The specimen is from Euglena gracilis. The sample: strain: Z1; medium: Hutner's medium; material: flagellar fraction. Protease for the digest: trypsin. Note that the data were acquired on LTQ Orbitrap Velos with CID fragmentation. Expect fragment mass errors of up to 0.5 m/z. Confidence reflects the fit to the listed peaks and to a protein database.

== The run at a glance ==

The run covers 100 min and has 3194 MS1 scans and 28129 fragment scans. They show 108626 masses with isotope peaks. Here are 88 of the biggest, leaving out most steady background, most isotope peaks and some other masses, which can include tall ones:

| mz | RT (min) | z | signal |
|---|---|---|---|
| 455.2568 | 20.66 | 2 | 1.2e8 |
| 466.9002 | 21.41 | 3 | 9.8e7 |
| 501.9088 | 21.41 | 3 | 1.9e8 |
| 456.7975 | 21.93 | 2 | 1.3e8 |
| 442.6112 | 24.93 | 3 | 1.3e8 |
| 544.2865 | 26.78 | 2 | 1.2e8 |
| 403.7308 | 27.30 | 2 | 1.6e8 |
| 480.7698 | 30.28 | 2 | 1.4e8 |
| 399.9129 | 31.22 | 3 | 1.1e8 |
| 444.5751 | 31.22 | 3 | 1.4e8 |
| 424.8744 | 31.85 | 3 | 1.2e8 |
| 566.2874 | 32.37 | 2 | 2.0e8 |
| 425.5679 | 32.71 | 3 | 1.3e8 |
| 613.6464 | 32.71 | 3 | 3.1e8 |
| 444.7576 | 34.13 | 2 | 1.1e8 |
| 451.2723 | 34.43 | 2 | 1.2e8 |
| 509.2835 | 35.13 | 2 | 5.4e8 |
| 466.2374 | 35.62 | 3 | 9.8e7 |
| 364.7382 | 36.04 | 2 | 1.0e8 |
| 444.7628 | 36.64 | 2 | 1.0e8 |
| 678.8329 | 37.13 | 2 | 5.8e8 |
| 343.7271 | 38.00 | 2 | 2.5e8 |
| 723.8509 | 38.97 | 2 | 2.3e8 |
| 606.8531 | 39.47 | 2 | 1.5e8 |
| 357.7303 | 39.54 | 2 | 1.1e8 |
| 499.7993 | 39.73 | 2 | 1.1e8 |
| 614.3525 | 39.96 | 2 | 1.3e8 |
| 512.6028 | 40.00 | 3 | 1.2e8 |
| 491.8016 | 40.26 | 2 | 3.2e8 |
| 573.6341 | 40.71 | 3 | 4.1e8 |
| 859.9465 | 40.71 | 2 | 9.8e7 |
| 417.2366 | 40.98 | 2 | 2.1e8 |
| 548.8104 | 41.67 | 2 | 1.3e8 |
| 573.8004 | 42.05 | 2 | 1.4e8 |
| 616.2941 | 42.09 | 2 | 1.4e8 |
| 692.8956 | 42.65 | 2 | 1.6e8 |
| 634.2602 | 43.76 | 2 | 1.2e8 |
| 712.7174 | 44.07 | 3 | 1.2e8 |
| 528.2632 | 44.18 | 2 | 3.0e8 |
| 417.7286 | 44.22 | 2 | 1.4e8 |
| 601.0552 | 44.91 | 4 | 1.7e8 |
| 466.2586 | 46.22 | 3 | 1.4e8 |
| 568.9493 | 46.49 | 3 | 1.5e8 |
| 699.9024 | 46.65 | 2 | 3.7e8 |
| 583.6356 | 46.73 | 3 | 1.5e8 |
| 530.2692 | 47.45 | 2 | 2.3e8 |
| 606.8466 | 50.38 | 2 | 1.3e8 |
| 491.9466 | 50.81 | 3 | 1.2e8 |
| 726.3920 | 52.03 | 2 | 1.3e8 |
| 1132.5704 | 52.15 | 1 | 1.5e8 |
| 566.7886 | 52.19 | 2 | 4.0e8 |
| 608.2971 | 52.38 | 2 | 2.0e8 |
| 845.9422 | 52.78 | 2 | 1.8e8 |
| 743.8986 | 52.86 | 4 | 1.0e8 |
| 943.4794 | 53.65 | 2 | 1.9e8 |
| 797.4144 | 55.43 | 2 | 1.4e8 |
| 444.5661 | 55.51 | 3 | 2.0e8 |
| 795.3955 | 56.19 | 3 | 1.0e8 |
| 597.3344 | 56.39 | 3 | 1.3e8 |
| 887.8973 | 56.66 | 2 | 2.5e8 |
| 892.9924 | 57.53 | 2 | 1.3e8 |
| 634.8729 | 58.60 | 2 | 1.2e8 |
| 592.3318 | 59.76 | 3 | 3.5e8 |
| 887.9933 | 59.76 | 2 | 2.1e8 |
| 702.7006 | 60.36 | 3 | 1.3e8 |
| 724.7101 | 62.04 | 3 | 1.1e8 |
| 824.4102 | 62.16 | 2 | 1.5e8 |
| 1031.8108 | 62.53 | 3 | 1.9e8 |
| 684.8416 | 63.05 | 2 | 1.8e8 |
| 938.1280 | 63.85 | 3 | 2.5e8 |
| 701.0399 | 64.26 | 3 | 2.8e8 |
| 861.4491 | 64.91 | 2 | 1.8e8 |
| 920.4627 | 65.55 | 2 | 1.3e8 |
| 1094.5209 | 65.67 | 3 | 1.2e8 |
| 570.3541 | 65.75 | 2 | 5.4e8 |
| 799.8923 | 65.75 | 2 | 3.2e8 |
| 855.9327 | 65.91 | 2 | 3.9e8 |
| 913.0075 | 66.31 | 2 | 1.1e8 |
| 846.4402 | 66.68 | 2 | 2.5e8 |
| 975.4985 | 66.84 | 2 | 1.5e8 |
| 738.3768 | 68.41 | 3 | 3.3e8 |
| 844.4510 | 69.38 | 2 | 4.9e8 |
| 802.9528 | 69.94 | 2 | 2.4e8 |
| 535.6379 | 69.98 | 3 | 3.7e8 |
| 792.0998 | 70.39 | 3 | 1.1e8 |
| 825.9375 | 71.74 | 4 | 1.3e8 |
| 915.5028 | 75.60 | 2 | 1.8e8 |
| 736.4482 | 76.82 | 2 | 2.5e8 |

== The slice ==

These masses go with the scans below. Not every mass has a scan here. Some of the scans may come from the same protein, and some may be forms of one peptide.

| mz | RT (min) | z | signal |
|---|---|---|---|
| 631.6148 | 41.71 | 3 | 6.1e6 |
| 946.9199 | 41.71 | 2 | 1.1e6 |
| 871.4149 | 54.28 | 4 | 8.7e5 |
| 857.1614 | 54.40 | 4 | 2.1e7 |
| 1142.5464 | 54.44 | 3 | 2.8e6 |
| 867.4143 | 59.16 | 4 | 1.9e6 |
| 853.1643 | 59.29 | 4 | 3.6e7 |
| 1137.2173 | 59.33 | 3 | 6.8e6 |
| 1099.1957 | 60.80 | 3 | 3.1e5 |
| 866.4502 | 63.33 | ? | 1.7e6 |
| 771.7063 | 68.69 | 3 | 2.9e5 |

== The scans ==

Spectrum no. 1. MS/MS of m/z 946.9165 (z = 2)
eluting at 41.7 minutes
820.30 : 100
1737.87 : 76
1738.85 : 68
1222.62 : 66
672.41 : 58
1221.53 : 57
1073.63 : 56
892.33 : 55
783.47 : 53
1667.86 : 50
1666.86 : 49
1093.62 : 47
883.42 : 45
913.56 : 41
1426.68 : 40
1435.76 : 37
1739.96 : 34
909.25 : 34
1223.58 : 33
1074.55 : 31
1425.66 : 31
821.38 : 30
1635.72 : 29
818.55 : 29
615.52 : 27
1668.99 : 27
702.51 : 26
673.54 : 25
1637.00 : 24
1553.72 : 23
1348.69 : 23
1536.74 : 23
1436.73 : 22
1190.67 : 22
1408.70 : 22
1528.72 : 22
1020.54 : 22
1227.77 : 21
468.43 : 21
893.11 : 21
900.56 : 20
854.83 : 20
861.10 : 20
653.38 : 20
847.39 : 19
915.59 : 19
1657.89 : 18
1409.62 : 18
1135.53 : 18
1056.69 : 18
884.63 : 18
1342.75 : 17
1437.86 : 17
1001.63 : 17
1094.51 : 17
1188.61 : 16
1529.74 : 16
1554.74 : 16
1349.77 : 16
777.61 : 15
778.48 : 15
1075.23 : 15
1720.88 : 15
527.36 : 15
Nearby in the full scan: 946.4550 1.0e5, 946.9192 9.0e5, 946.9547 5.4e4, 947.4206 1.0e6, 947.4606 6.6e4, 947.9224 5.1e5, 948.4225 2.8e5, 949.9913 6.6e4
Proposed sequence: KEAESC[Carbamidomethyl]DC[Carbamidomethyl]LQGFQIAH
Estimated confidence: firm
Fragment ions: {"468.43": "y4", "527.36": "b5-H2O", "615.52": "y5", "672.41": "y6", "673.54": "y6+i", "777.61": "b13²⁺", "818.55": "y14²⁺", "820.30": "b7", "821.38": "b7+i", "913.56": "y8", "1073.63": "y9", "1074.55": "y9+i", "1093.62": "b9", "1094.51": "b9+i", "1188.61": "y10", "1221.53": "b10", "1348.69": "y11", "1349.77": "y11+i", "1408.70": "b12-NH3", "1409.62": "b12-NH3+i", "1425.66": "b12", "1435.76": "y12", "1436.73": "y12+i", "1536.74": "b13-NH3", "1553.72": "b13", "1554.74": "b13+i", "1635.72": "y14", "1666.86": "b14", "1667.86": "b14+i", "1720.88": "b15-NH3", "1737.87": "b15", "1738.85": "b15+i"}

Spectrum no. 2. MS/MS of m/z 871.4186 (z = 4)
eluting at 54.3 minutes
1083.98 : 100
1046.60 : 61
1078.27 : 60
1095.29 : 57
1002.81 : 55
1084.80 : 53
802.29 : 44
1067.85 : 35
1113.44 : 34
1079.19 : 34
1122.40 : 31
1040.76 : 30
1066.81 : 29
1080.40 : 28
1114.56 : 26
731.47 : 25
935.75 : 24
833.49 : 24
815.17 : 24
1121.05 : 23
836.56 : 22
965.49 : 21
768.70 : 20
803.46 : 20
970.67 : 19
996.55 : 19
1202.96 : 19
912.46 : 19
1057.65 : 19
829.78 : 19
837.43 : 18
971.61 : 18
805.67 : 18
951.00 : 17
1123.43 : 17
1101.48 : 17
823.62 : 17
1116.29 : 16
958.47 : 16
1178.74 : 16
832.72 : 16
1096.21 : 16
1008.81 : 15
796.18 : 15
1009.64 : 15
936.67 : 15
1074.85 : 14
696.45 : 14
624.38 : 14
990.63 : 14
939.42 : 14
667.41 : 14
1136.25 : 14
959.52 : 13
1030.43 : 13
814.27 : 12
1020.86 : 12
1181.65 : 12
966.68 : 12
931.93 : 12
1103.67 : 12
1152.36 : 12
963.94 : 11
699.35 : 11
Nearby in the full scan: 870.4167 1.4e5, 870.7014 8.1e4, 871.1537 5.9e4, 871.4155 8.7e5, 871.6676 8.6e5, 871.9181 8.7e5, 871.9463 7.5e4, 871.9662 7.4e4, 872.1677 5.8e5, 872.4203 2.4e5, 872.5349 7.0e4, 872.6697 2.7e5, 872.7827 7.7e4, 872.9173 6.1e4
Proposed sequence: KEAESC[Carbamidomethyl]DC[Carbamidomethyl]LQGFQIAH[Carbamidomethyl]SLGGGTGSGM[Oxidation]GTLLISK
Estimated confidence: speculative
Not ruled out: KEAESC[Carbamidomethyl]D[Carbamidomethyl]C[Carbamidomethyl]LQGFQIAHSLGGGTGSGM[Oxidation]GTLLISK (speculative); KE[Carbamidomethyl]AESC[Carbamidomethyl]DC[Carbamidomethyl]LQGFQIAHSLGGGTGSGM[Oxidation]GTLLISK (speculative); KEAE[Carbamidomethyl]SC[Carbamidomethyl]DC[Carbamidomethyl]LQGFQIAHSLGGGTGSGM[Oxidation]GTLLISK (speculative)
Same sequence; the site is what is uncertain.
Fragment ions for the first candidate: {"731.47": "y7", "802.29": "b22³⁺ or b7-H2O", "965.49": "y20²⁺", "1066.81": "b18²⁺", "1083.98": "b31³⁺", "1095.29": "b19²⁺", "1152.36": "b21²⁺"}

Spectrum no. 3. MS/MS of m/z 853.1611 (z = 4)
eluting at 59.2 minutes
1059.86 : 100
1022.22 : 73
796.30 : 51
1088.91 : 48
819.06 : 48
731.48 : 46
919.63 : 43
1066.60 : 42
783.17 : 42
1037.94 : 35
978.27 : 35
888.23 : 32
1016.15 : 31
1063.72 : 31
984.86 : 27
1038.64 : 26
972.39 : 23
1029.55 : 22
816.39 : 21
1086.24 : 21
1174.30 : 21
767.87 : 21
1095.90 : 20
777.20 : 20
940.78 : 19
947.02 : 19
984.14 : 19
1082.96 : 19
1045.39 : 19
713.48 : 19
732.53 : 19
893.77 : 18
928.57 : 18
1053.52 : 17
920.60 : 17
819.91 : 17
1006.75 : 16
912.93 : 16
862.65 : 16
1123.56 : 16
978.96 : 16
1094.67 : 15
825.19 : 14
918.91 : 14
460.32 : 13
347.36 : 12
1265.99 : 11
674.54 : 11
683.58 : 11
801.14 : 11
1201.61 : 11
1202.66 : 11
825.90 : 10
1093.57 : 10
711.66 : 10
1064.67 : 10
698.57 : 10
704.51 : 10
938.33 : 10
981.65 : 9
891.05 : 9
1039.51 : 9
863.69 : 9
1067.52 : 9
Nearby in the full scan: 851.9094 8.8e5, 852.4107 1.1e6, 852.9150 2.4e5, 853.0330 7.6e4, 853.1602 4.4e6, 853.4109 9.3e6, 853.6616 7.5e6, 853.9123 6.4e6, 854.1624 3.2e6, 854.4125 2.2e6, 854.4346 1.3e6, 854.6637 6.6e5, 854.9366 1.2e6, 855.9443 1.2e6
Proposed sequence: KEAESC[Carbamidomethyl]DC[Carbamidomethyl]LQGFQIAHSLGGGTGSGMGTLLISK
Estimated confidence: firm
Fragment ions: {"347.36": "y3", "460.32": "y4", "674.54": "y6", "711.66": "y22³⁺ or b19³⁺", "713.48": "b12²⁺ or y7-H2O", "731.48": "y7", "732.53": "y7+i", "783.17": "b22³⁺", "862.65": "y8", "863.69": "y8+i", "919.63": "y9", "920.60": "y9+i", "938.33": "b16²⁺", "981.65": "b17²⁺", "1006.75": "y10", "1037.94": "b18²⁺", "1059.86": "b31³⁺", "1063.72": "y11", "1064.67": "y11+i", "1066.60": "y22²⁺ or b19²⁺", "1086.24": "b20-H2O²⁺ or y23-H2O²⁺", "1093.57": "b9", "1123.56": "b21²⁺", "1174.30": "b22²⁺"}

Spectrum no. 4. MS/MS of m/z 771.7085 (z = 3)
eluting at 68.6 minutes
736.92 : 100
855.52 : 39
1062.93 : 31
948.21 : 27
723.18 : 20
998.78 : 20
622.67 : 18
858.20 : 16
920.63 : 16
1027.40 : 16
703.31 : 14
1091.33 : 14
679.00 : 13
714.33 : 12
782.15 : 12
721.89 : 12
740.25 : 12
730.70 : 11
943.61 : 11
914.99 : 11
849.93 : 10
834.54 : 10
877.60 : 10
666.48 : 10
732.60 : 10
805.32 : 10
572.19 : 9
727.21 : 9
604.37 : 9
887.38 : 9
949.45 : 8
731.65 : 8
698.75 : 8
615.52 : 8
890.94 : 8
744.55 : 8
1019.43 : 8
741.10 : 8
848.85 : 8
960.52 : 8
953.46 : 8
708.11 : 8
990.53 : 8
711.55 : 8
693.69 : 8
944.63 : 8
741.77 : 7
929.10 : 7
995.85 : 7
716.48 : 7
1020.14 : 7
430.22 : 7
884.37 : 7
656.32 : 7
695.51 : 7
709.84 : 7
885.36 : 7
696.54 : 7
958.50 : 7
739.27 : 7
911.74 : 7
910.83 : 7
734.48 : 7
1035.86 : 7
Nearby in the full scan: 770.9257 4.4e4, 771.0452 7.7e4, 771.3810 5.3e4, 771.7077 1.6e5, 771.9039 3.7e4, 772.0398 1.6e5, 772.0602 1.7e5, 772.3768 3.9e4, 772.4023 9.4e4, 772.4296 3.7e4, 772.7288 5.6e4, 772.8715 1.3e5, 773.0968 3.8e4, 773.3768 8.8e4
Proposed sequence: AGPYGQIFRPDNFVFGQTGAGN
Estimated confidence: firm
Fragment ions: {"604.37": "y7", "732.60": "b13²⁺", "740.25": "y14²⁺", "782.15": "b14²⁺", "834.54": "b8", "855.52": "b15²⁺", "948.21": "b17²⁺", "990.53": "b9", "998.78": "b18²⁺", "1027.40": "b19²⁺", "1062.93": "b20²⁺", "1091.33": "b21²⁺"}

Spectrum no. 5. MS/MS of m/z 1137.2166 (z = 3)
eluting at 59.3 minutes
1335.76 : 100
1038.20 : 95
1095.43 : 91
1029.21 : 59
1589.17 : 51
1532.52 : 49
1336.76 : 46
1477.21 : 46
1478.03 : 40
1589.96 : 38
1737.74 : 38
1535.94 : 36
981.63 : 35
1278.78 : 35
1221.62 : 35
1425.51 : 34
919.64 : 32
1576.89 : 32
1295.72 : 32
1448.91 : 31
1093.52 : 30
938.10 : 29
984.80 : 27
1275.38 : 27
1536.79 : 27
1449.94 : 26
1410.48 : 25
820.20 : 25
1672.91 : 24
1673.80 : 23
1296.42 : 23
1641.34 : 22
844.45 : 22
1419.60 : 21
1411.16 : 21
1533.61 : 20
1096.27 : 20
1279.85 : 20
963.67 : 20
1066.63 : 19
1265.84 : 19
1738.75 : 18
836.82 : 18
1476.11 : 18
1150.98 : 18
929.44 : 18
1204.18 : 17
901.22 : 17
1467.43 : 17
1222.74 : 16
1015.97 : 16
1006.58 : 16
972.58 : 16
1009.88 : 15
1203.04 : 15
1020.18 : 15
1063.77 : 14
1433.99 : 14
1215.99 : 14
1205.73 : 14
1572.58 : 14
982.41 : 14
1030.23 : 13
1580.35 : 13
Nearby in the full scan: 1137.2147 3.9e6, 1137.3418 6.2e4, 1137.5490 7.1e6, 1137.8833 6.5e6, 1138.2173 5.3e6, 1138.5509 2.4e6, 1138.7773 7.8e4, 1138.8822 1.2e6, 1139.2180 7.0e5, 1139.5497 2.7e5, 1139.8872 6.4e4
The same neutral mass as scan 3, in a different charge state and at about the same time. Shared peaks include scan 3's b9, b16²⁺, b17²⁺, b18²⁺, y9, y10 and y11.
Proposed sequence: KEAESC[Carbamidomethyl]DC[Carbamidomethyl]LQGFQIAHSLGGGTGSGMGTLLISK
Estimated confidence: firm
Fragment ions: {"919.64": "y9", "938.10": "b16²⁺", "972.58": "b17-H2O²⁺", "981.63": "b17²⁺", "1006.58": "y10", "1029.21": "b18-H2O²⁺", "1038.20": "b18²⁺", "1063.77": "y11", "1066.63": "b19²⁺ or y22²⁺", "1093.52": "b9", "1095.43": "y23²⁺ or b20²⁺", "1215.99": "y25²⁺", "1221.62": "b10", "1222.74": "b10+i", "1265.84": "b25-H2O²⁺", "1278.78": "y14", "1279.85": "y14+i", "1295.72": "y26²⁺", "1335.76": "y15", "1336.76": "y15+i", "1448.91": "y16", "1449.94": "y16+i", "1532.52": "b30²⁺", "1535.94": "y17", "1536.79": "y17+i", "1576.89": "y31²⁺", "1589.17": "b31²⁺", "1641.34": "y32²⁺", "1672.91": "y18", "1673.80": "y18+i", "1737.74": "b15", "1738.75": "b15+i"}

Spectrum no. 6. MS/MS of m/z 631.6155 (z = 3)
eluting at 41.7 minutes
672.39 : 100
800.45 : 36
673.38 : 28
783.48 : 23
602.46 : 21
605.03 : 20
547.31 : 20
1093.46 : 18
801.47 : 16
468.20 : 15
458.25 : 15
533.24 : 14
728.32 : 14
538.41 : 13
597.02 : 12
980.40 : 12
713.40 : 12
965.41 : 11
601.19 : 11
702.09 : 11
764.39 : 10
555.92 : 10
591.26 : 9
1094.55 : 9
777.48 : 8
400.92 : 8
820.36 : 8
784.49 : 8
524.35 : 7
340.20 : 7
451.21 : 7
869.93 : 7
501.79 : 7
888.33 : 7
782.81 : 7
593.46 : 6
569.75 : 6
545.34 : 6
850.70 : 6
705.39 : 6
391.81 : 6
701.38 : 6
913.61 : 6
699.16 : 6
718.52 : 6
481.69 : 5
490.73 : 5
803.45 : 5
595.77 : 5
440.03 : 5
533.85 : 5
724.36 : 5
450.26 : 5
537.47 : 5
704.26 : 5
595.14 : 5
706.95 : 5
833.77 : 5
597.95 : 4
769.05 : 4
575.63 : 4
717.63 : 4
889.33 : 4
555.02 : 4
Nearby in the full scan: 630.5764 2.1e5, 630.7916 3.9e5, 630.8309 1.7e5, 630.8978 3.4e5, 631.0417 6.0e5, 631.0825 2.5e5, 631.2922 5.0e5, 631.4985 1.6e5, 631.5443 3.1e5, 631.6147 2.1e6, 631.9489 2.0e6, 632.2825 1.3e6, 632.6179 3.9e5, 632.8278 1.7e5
Same neutral mass as scan 1, at another charge and at about the same time. Shared peaks include scan 1's b7, b9, b13²⁺, y4, y6 and y8.
Proposed sequence: KEAESC[Carbamidomethyl]DC[Carbamidomethyl]LQGFQIAH
Estimated confidence: firm
Fragment ions: {"340.20": "y3", "400.92": "y7²⁺", "450.26": "y4-H2O", "458.25": "b4", "468.20": "y4", "490.73": "b8²⁺", "537.47": "y9²⁺", "538.41": "b9-H2O²⁺", "545.34": "b5", "547.31": "b9²⁺", "602.46": "b10-H2O²⁺", "672.39": "y6", "673.38": "y6+i", "705.39": "b6", "713.40": "b12²⁺", "718.52": "y12²⁺", "777.48": "b13²⁺", "782.81": "y13²⁺", "800.45": "y7", "801.47": "y7+i", "820.36": "b7", "913.61": "y8", "980.40": "b8", "1093.46": "b9", "1094.55": "b9+i"}

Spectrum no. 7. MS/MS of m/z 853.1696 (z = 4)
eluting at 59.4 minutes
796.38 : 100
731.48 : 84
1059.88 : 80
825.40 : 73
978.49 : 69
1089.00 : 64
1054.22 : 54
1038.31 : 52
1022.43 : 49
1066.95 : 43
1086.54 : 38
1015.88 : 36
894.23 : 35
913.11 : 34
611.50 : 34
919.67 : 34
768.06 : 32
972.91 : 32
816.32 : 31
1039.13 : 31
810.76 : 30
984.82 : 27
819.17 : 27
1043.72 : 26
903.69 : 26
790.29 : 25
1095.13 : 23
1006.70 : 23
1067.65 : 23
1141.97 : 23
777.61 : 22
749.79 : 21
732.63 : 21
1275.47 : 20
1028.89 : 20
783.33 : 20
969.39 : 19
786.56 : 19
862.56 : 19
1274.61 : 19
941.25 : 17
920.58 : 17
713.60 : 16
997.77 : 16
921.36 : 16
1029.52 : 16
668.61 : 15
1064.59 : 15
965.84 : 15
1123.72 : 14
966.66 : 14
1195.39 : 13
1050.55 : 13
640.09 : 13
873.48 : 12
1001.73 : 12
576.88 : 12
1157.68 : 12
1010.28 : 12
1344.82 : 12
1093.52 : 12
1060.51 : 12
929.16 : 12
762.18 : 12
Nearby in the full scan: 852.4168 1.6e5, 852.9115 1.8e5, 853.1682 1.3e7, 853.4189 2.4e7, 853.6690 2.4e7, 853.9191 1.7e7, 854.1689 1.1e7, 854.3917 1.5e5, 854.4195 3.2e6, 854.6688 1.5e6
The same neutral mass as scan 5, at another charge and at about the same time. Shared peaks include scan 5's b9, b18²⁺, y9 and y10.
Proposed sequence: KEAESC[Carbamidomethyl]DC[Carbamidomethyl]LQGFQIAHSLGGGTGSGMGTLLISK
Estimated confidence: good
Fragment ions: {"611.50": "b10²⁺ or y13²⁺", "640.09": "y14²⁺ or b11²⁺", "713.60": "b12²⁺ or y7-H2O", "731.48": "y7", "732.63": "y7+i", "862.56": "y8", "913.11": "b27³⁺", "919.67": "y9", "920.58": "y9+i", "929.16": "y20²⁺ or b16-H2O²⁺", "1006.70": "y10", "1038.31": "b18²⁺", "1059.88": "b31³⁺", "1066.95": "y22²⁺ or b19²⁺", "1093.52": "b9", "1095.13": "b20²⁺ or y23²⁺", "1123.72": "b21²⁺", "1274.61": "b25²⁺"}

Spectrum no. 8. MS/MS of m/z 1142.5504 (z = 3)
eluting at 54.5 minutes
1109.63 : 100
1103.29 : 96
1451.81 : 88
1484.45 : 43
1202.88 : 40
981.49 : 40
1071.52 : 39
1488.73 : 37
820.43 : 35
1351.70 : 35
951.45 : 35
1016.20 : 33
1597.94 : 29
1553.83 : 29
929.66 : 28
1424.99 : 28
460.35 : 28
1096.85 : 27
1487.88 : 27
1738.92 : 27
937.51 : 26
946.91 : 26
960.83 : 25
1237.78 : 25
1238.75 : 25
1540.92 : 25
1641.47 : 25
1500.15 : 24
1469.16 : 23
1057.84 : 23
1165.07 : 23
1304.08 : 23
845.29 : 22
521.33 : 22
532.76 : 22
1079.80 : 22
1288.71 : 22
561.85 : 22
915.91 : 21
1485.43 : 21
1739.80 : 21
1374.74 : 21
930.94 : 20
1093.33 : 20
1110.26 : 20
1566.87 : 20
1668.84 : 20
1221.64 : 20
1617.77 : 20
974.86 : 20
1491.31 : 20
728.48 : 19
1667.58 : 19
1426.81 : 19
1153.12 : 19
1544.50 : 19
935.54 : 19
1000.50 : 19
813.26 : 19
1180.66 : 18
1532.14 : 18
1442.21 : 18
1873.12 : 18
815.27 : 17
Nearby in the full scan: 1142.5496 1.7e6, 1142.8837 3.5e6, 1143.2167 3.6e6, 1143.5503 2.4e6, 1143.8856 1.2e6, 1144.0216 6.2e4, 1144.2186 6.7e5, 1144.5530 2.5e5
Compared with scan 5, the neutral mass is about 16.00 Da heavier. The peaks in common include scan 5's b9, b10 and b17²⁺. Moved by the same mass, divided by the ion's charge: scan 5's y9 to 935.54, y11 to 1079.80, y15 to 1351.70, y26²⁺ to 1304.08.
Proposed sequence: KEAESC[Carbamidomethyl]DC[Carbamidomethyl]LQGFQIAHSLGGGTGSGM[Oxidation]GTLLISK
Estimated confidence: firm
Fragment ions: {"460.35": "y4", "820.43": "b7", "845.29": "y18²⁺", "935.54": "y9", "981.49": "b17²⁺", "1079.80": "y11", "1093.33": "b9", "1103.29": "y23²⁺", "1165.07": "b22-H2O²⁺", "1180.66": "y12", "1202.88": "b23²⁺", "1221.64": "b10", "1237.78": "y13", "1304.08": "y26²⁺", "1351.70": "y15", "1553.83": "b13", "1873.12": "y20"}

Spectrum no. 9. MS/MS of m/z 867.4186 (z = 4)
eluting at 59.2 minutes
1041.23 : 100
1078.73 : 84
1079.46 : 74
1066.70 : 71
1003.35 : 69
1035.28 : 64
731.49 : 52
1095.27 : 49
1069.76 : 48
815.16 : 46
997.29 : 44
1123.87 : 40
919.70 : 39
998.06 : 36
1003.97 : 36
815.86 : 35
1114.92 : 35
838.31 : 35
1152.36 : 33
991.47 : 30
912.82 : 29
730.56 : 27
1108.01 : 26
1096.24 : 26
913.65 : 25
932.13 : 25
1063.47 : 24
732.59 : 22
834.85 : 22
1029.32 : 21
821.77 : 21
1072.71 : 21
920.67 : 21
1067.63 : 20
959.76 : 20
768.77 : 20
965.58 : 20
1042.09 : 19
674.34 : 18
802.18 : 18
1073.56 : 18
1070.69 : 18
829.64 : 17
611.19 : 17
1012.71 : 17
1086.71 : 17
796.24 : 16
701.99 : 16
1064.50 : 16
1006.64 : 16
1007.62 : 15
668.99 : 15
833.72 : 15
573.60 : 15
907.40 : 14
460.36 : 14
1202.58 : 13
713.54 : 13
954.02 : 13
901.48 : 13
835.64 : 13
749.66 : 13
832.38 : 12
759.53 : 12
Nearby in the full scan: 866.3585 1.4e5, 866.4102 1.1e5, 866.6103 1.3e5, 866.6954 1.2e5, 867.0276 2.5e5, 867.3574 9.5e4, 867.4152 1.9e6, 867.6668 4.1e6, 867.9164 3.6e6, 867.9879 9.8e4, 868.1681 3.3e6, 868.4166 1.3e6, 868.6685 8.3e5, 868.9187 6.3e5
Proposed sequence: KEAESC[Carbamidomethyl]DC[Carbamidomethyl]LQGFQIAH[Carbamidomethyl]SLGGGTGSGMGTLLISK
Estimated confidence: speculative
Not ruled out: KEAESC[Carbamidomethyl]D[Carbamidomethyl]C[Carbamidomethyl]LQGFQIAHSLGGGTGSGMGTLLISK (speculative); KE[Carbamidomethyl]AESC[Carbamidomethyl]DC[Carbamidomethyl]LQGFQIAHSLGGGTGSGMGTLLISK (speculative); KEAE[Carbamidomethyl]SC[Carbamidomethyl]DC[Carbamidomethyl]LQGFQIAHSLGGGTGSGMGTLLISK (speculative)
Same sequence; the site is what is uncertain.
Fragment ions for the first candidate: {"460.36": "y4", "674.34": "y6", "713.54": "b12²⁺ or y7-H2O", "730.56": "y22³⁺ or b19³⁺", "731.49": "y7", "732.59": "y7+i", "749.66": "y23³⁺ or b20³⁺", "919.70": "y9", "920.67": "y9+i", "1003.35": "b29³⁺", "1003.97": "y29³⁺", "1006.64": "y10", "1063.47": "y11", "1064.50": "y11+i", "1066.70": "b18²⁺", "1078.73": "b31³⁺", "1095.27": "y22²⁺ or b19²⁺", "1123.87": "y23²⁺ or b20²⁺", "1152.36": "b21²⁺", "1202.58": "b22²⁺"}

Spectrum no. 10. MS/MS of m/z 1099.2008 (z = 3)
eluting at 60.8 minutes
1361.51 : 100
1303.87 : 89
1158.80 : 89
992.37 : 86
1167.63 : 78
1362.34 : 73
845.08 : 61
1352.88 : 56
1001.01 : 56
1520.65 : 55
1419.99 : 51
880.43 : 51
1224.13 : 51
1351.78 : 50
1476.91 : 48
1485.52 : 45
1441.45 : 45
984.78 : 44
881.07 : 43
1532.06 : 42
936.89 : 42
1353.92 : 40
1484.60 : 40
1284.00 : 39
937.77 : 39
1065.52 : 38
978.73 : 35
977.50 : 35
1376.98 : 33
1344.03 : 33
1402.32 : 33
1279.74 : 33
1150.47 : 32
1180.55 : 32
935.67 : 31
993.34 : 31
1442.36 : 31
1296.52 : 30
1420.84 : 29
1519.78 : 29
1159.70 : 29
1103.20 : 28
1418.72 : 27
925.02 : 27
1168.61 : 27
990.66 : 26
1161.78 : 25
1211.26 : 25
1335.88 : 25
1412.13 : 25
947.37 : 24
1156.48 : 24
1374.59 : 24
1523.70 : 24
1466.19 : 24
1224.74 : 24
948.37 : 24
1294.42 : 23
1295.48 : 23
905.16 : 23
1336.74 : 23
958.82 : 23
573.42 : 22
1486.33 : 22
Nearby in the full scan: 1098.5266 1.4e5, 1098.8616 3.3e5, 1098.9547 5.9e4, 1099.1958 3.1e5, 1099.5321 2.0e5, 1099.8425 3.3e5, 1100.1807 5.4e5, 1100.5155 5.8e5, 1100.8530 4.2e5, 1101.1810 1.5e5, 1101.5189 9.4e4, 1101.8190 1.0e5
Relative to scan 5, this peptide measures about 114.05 Da lighter. The peaks in common include scan 5's y15. Moved by the same mass, divided by the ion's charge: scan 5's b16²⁺ to 881.07, b31²⁺ to 1532.06, y31²⁺ to 1519.78.
Proposed sequence: KEAESCDCLQGFQIAHSLGGGTGSGMGTLLISK
Estimated confidence: good
Fragment ions: {"573.42": "y5", "881.07": "b16²⁺", "1294.42": "b12-NH3", "1295.48": "b12-NH3+i", "1335.88": "y15", "1336.74": "y15+i", "1418.72": "b29²⁺", "1419.99": "y29²⁺", "1466.19": "b30-H2O²⁺", "1484.60": "y30²⁺", "1519.78": "y31²⁺", "1532.06": "b31²⁺"}

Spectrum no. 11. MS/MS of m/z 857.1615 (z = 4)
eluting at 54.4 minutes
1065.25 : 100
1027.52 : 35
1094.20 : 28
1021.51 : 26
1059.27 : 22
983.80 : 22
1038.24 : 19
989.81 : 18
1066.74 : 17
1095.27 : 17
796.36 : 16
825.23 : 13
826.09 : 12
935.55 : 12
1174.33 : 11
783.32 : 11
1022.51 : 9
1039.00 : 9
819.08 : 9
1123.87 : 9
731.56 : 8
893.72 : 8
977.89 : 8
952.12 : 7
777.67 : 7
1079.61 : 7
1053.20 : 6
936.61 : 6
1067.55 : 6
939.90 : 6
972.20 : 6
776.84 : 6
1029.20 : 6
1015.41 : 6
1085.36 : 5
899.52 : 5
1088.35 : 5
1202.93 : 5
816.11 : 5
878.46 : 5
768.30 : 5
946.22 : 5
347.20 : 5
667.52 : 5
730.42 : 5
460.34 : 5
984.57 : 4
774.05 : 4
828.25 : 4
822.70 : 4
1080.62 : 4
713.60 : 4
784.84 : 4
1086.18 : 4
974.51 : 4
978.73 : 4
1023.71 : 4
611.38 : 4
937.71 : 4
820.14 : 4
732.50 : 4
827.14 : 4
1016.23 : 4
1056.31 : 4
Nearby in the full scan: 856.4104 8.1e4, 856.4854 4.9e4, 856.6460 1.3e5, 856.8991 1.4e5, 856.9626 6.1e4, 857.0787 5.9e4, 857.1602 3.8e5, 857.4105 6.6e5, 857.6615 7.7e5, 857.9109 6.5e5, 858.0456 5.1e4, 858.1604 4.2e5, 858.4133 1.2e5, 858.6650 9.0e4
The same neutral mass as scan 8, at another charge and at about the same time. The peaks in common include that scan's y4, y9 and y11.
Proposed sequence: KEAESC[Carbamidomethyl]DC[Carbamidomethyl]LQGFQIAHSLGGGTGSGM[Oxidation]GTLLISK
Estimated confidence: firm
Fragment ions: {"347.20": "y3", "460.34": "y4", "731.56": "y7", "732.50": "y7+i", "783.32": "b22³⁺", "878.46": "y8", "935.55": "y9", "936.61": "y9+i", "989.81": "b29³⁺", "1027.52": "b30³⁺", "1038.24": "b18²⁺", "1065.25": "b31³⁺", "1066.74": "b19²⁺", "1079.61": "y11", "1080.62": "y11+i", "1123.87": "b21²⁺", "1174.33": "b22²⁺"}

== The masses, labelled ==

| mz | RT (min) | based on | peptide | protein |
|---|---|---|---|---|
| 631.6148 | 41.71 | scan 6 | KEAESC[Carbamidomethyl]DC[Carbamidomethyl]LQGFQIAH | TUBB |
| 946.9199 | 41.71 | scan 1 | KEAESC[Carbamidomethyl]DC[Carbamidomethyl]LQGFQIAH | TUBB |
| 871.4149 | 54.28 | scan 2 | KEAESC[Carbamidomethyl]DC[Carbamidomethyl]LQGFQIAH[Carbamidomethyl]SLGGGTGSGM[Oxidation]GTLLISK (only a guess) | TUBB, if the peptide is right |
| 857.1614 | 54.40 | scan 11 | KEAESC[Carbamidomethyl]DC[Carbamidomethyl]LQGFQIAHSLGGGTGSGM[Oxidation]GTLLISK | TUBB |
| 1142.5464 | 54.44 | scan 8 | KEAESC[Carbamidomethyl]DC[Carbamidomethyl]LQGFQIAHSLGGGTGSGM[Oxidation]GTLLISK | TUBB |
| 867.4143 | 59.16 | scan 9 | KEAESC[Carbamidomethyl]DC[Carbamidomethyl]LQGFQIAH[Carbamidomethyl]SLGGGTGSGMGTLLISK (only a guess) | TUBB, if the peptide is right |
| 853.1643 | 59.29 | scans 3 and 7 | KEAESC[Carbamidomethyl]DC[Carbamidomethyl]LQGFQIAHSLGGGTGSGMGTLLISK | TUBB |
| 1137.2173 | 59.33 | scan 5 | KEAESC[Carbamidomethyl]DC[Carbamidomethyl]LQGFQIAHSLGGGTGSGMGTLLISK | TUBB |
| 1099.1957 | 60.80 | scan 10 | KEAESCDCLQGFQIAHSLGGGTGSGMGTLLISK | TUBB |
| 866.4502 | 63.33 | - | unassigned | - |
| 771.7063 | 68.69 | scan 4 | AGPYGQIFRPDNFVFGQTGAGN | TUBB |

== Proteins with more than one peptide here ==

- Scans 1, 3, 4, 5, 6, 7, 8, 10 and 11: 3 peptides of Tubulin beta chain (TUBB, P12457, Euglena gracilis). These scans cover residues 76-97 and 120-152 of its 442 residues. Scans 2 and 9 may belong here too.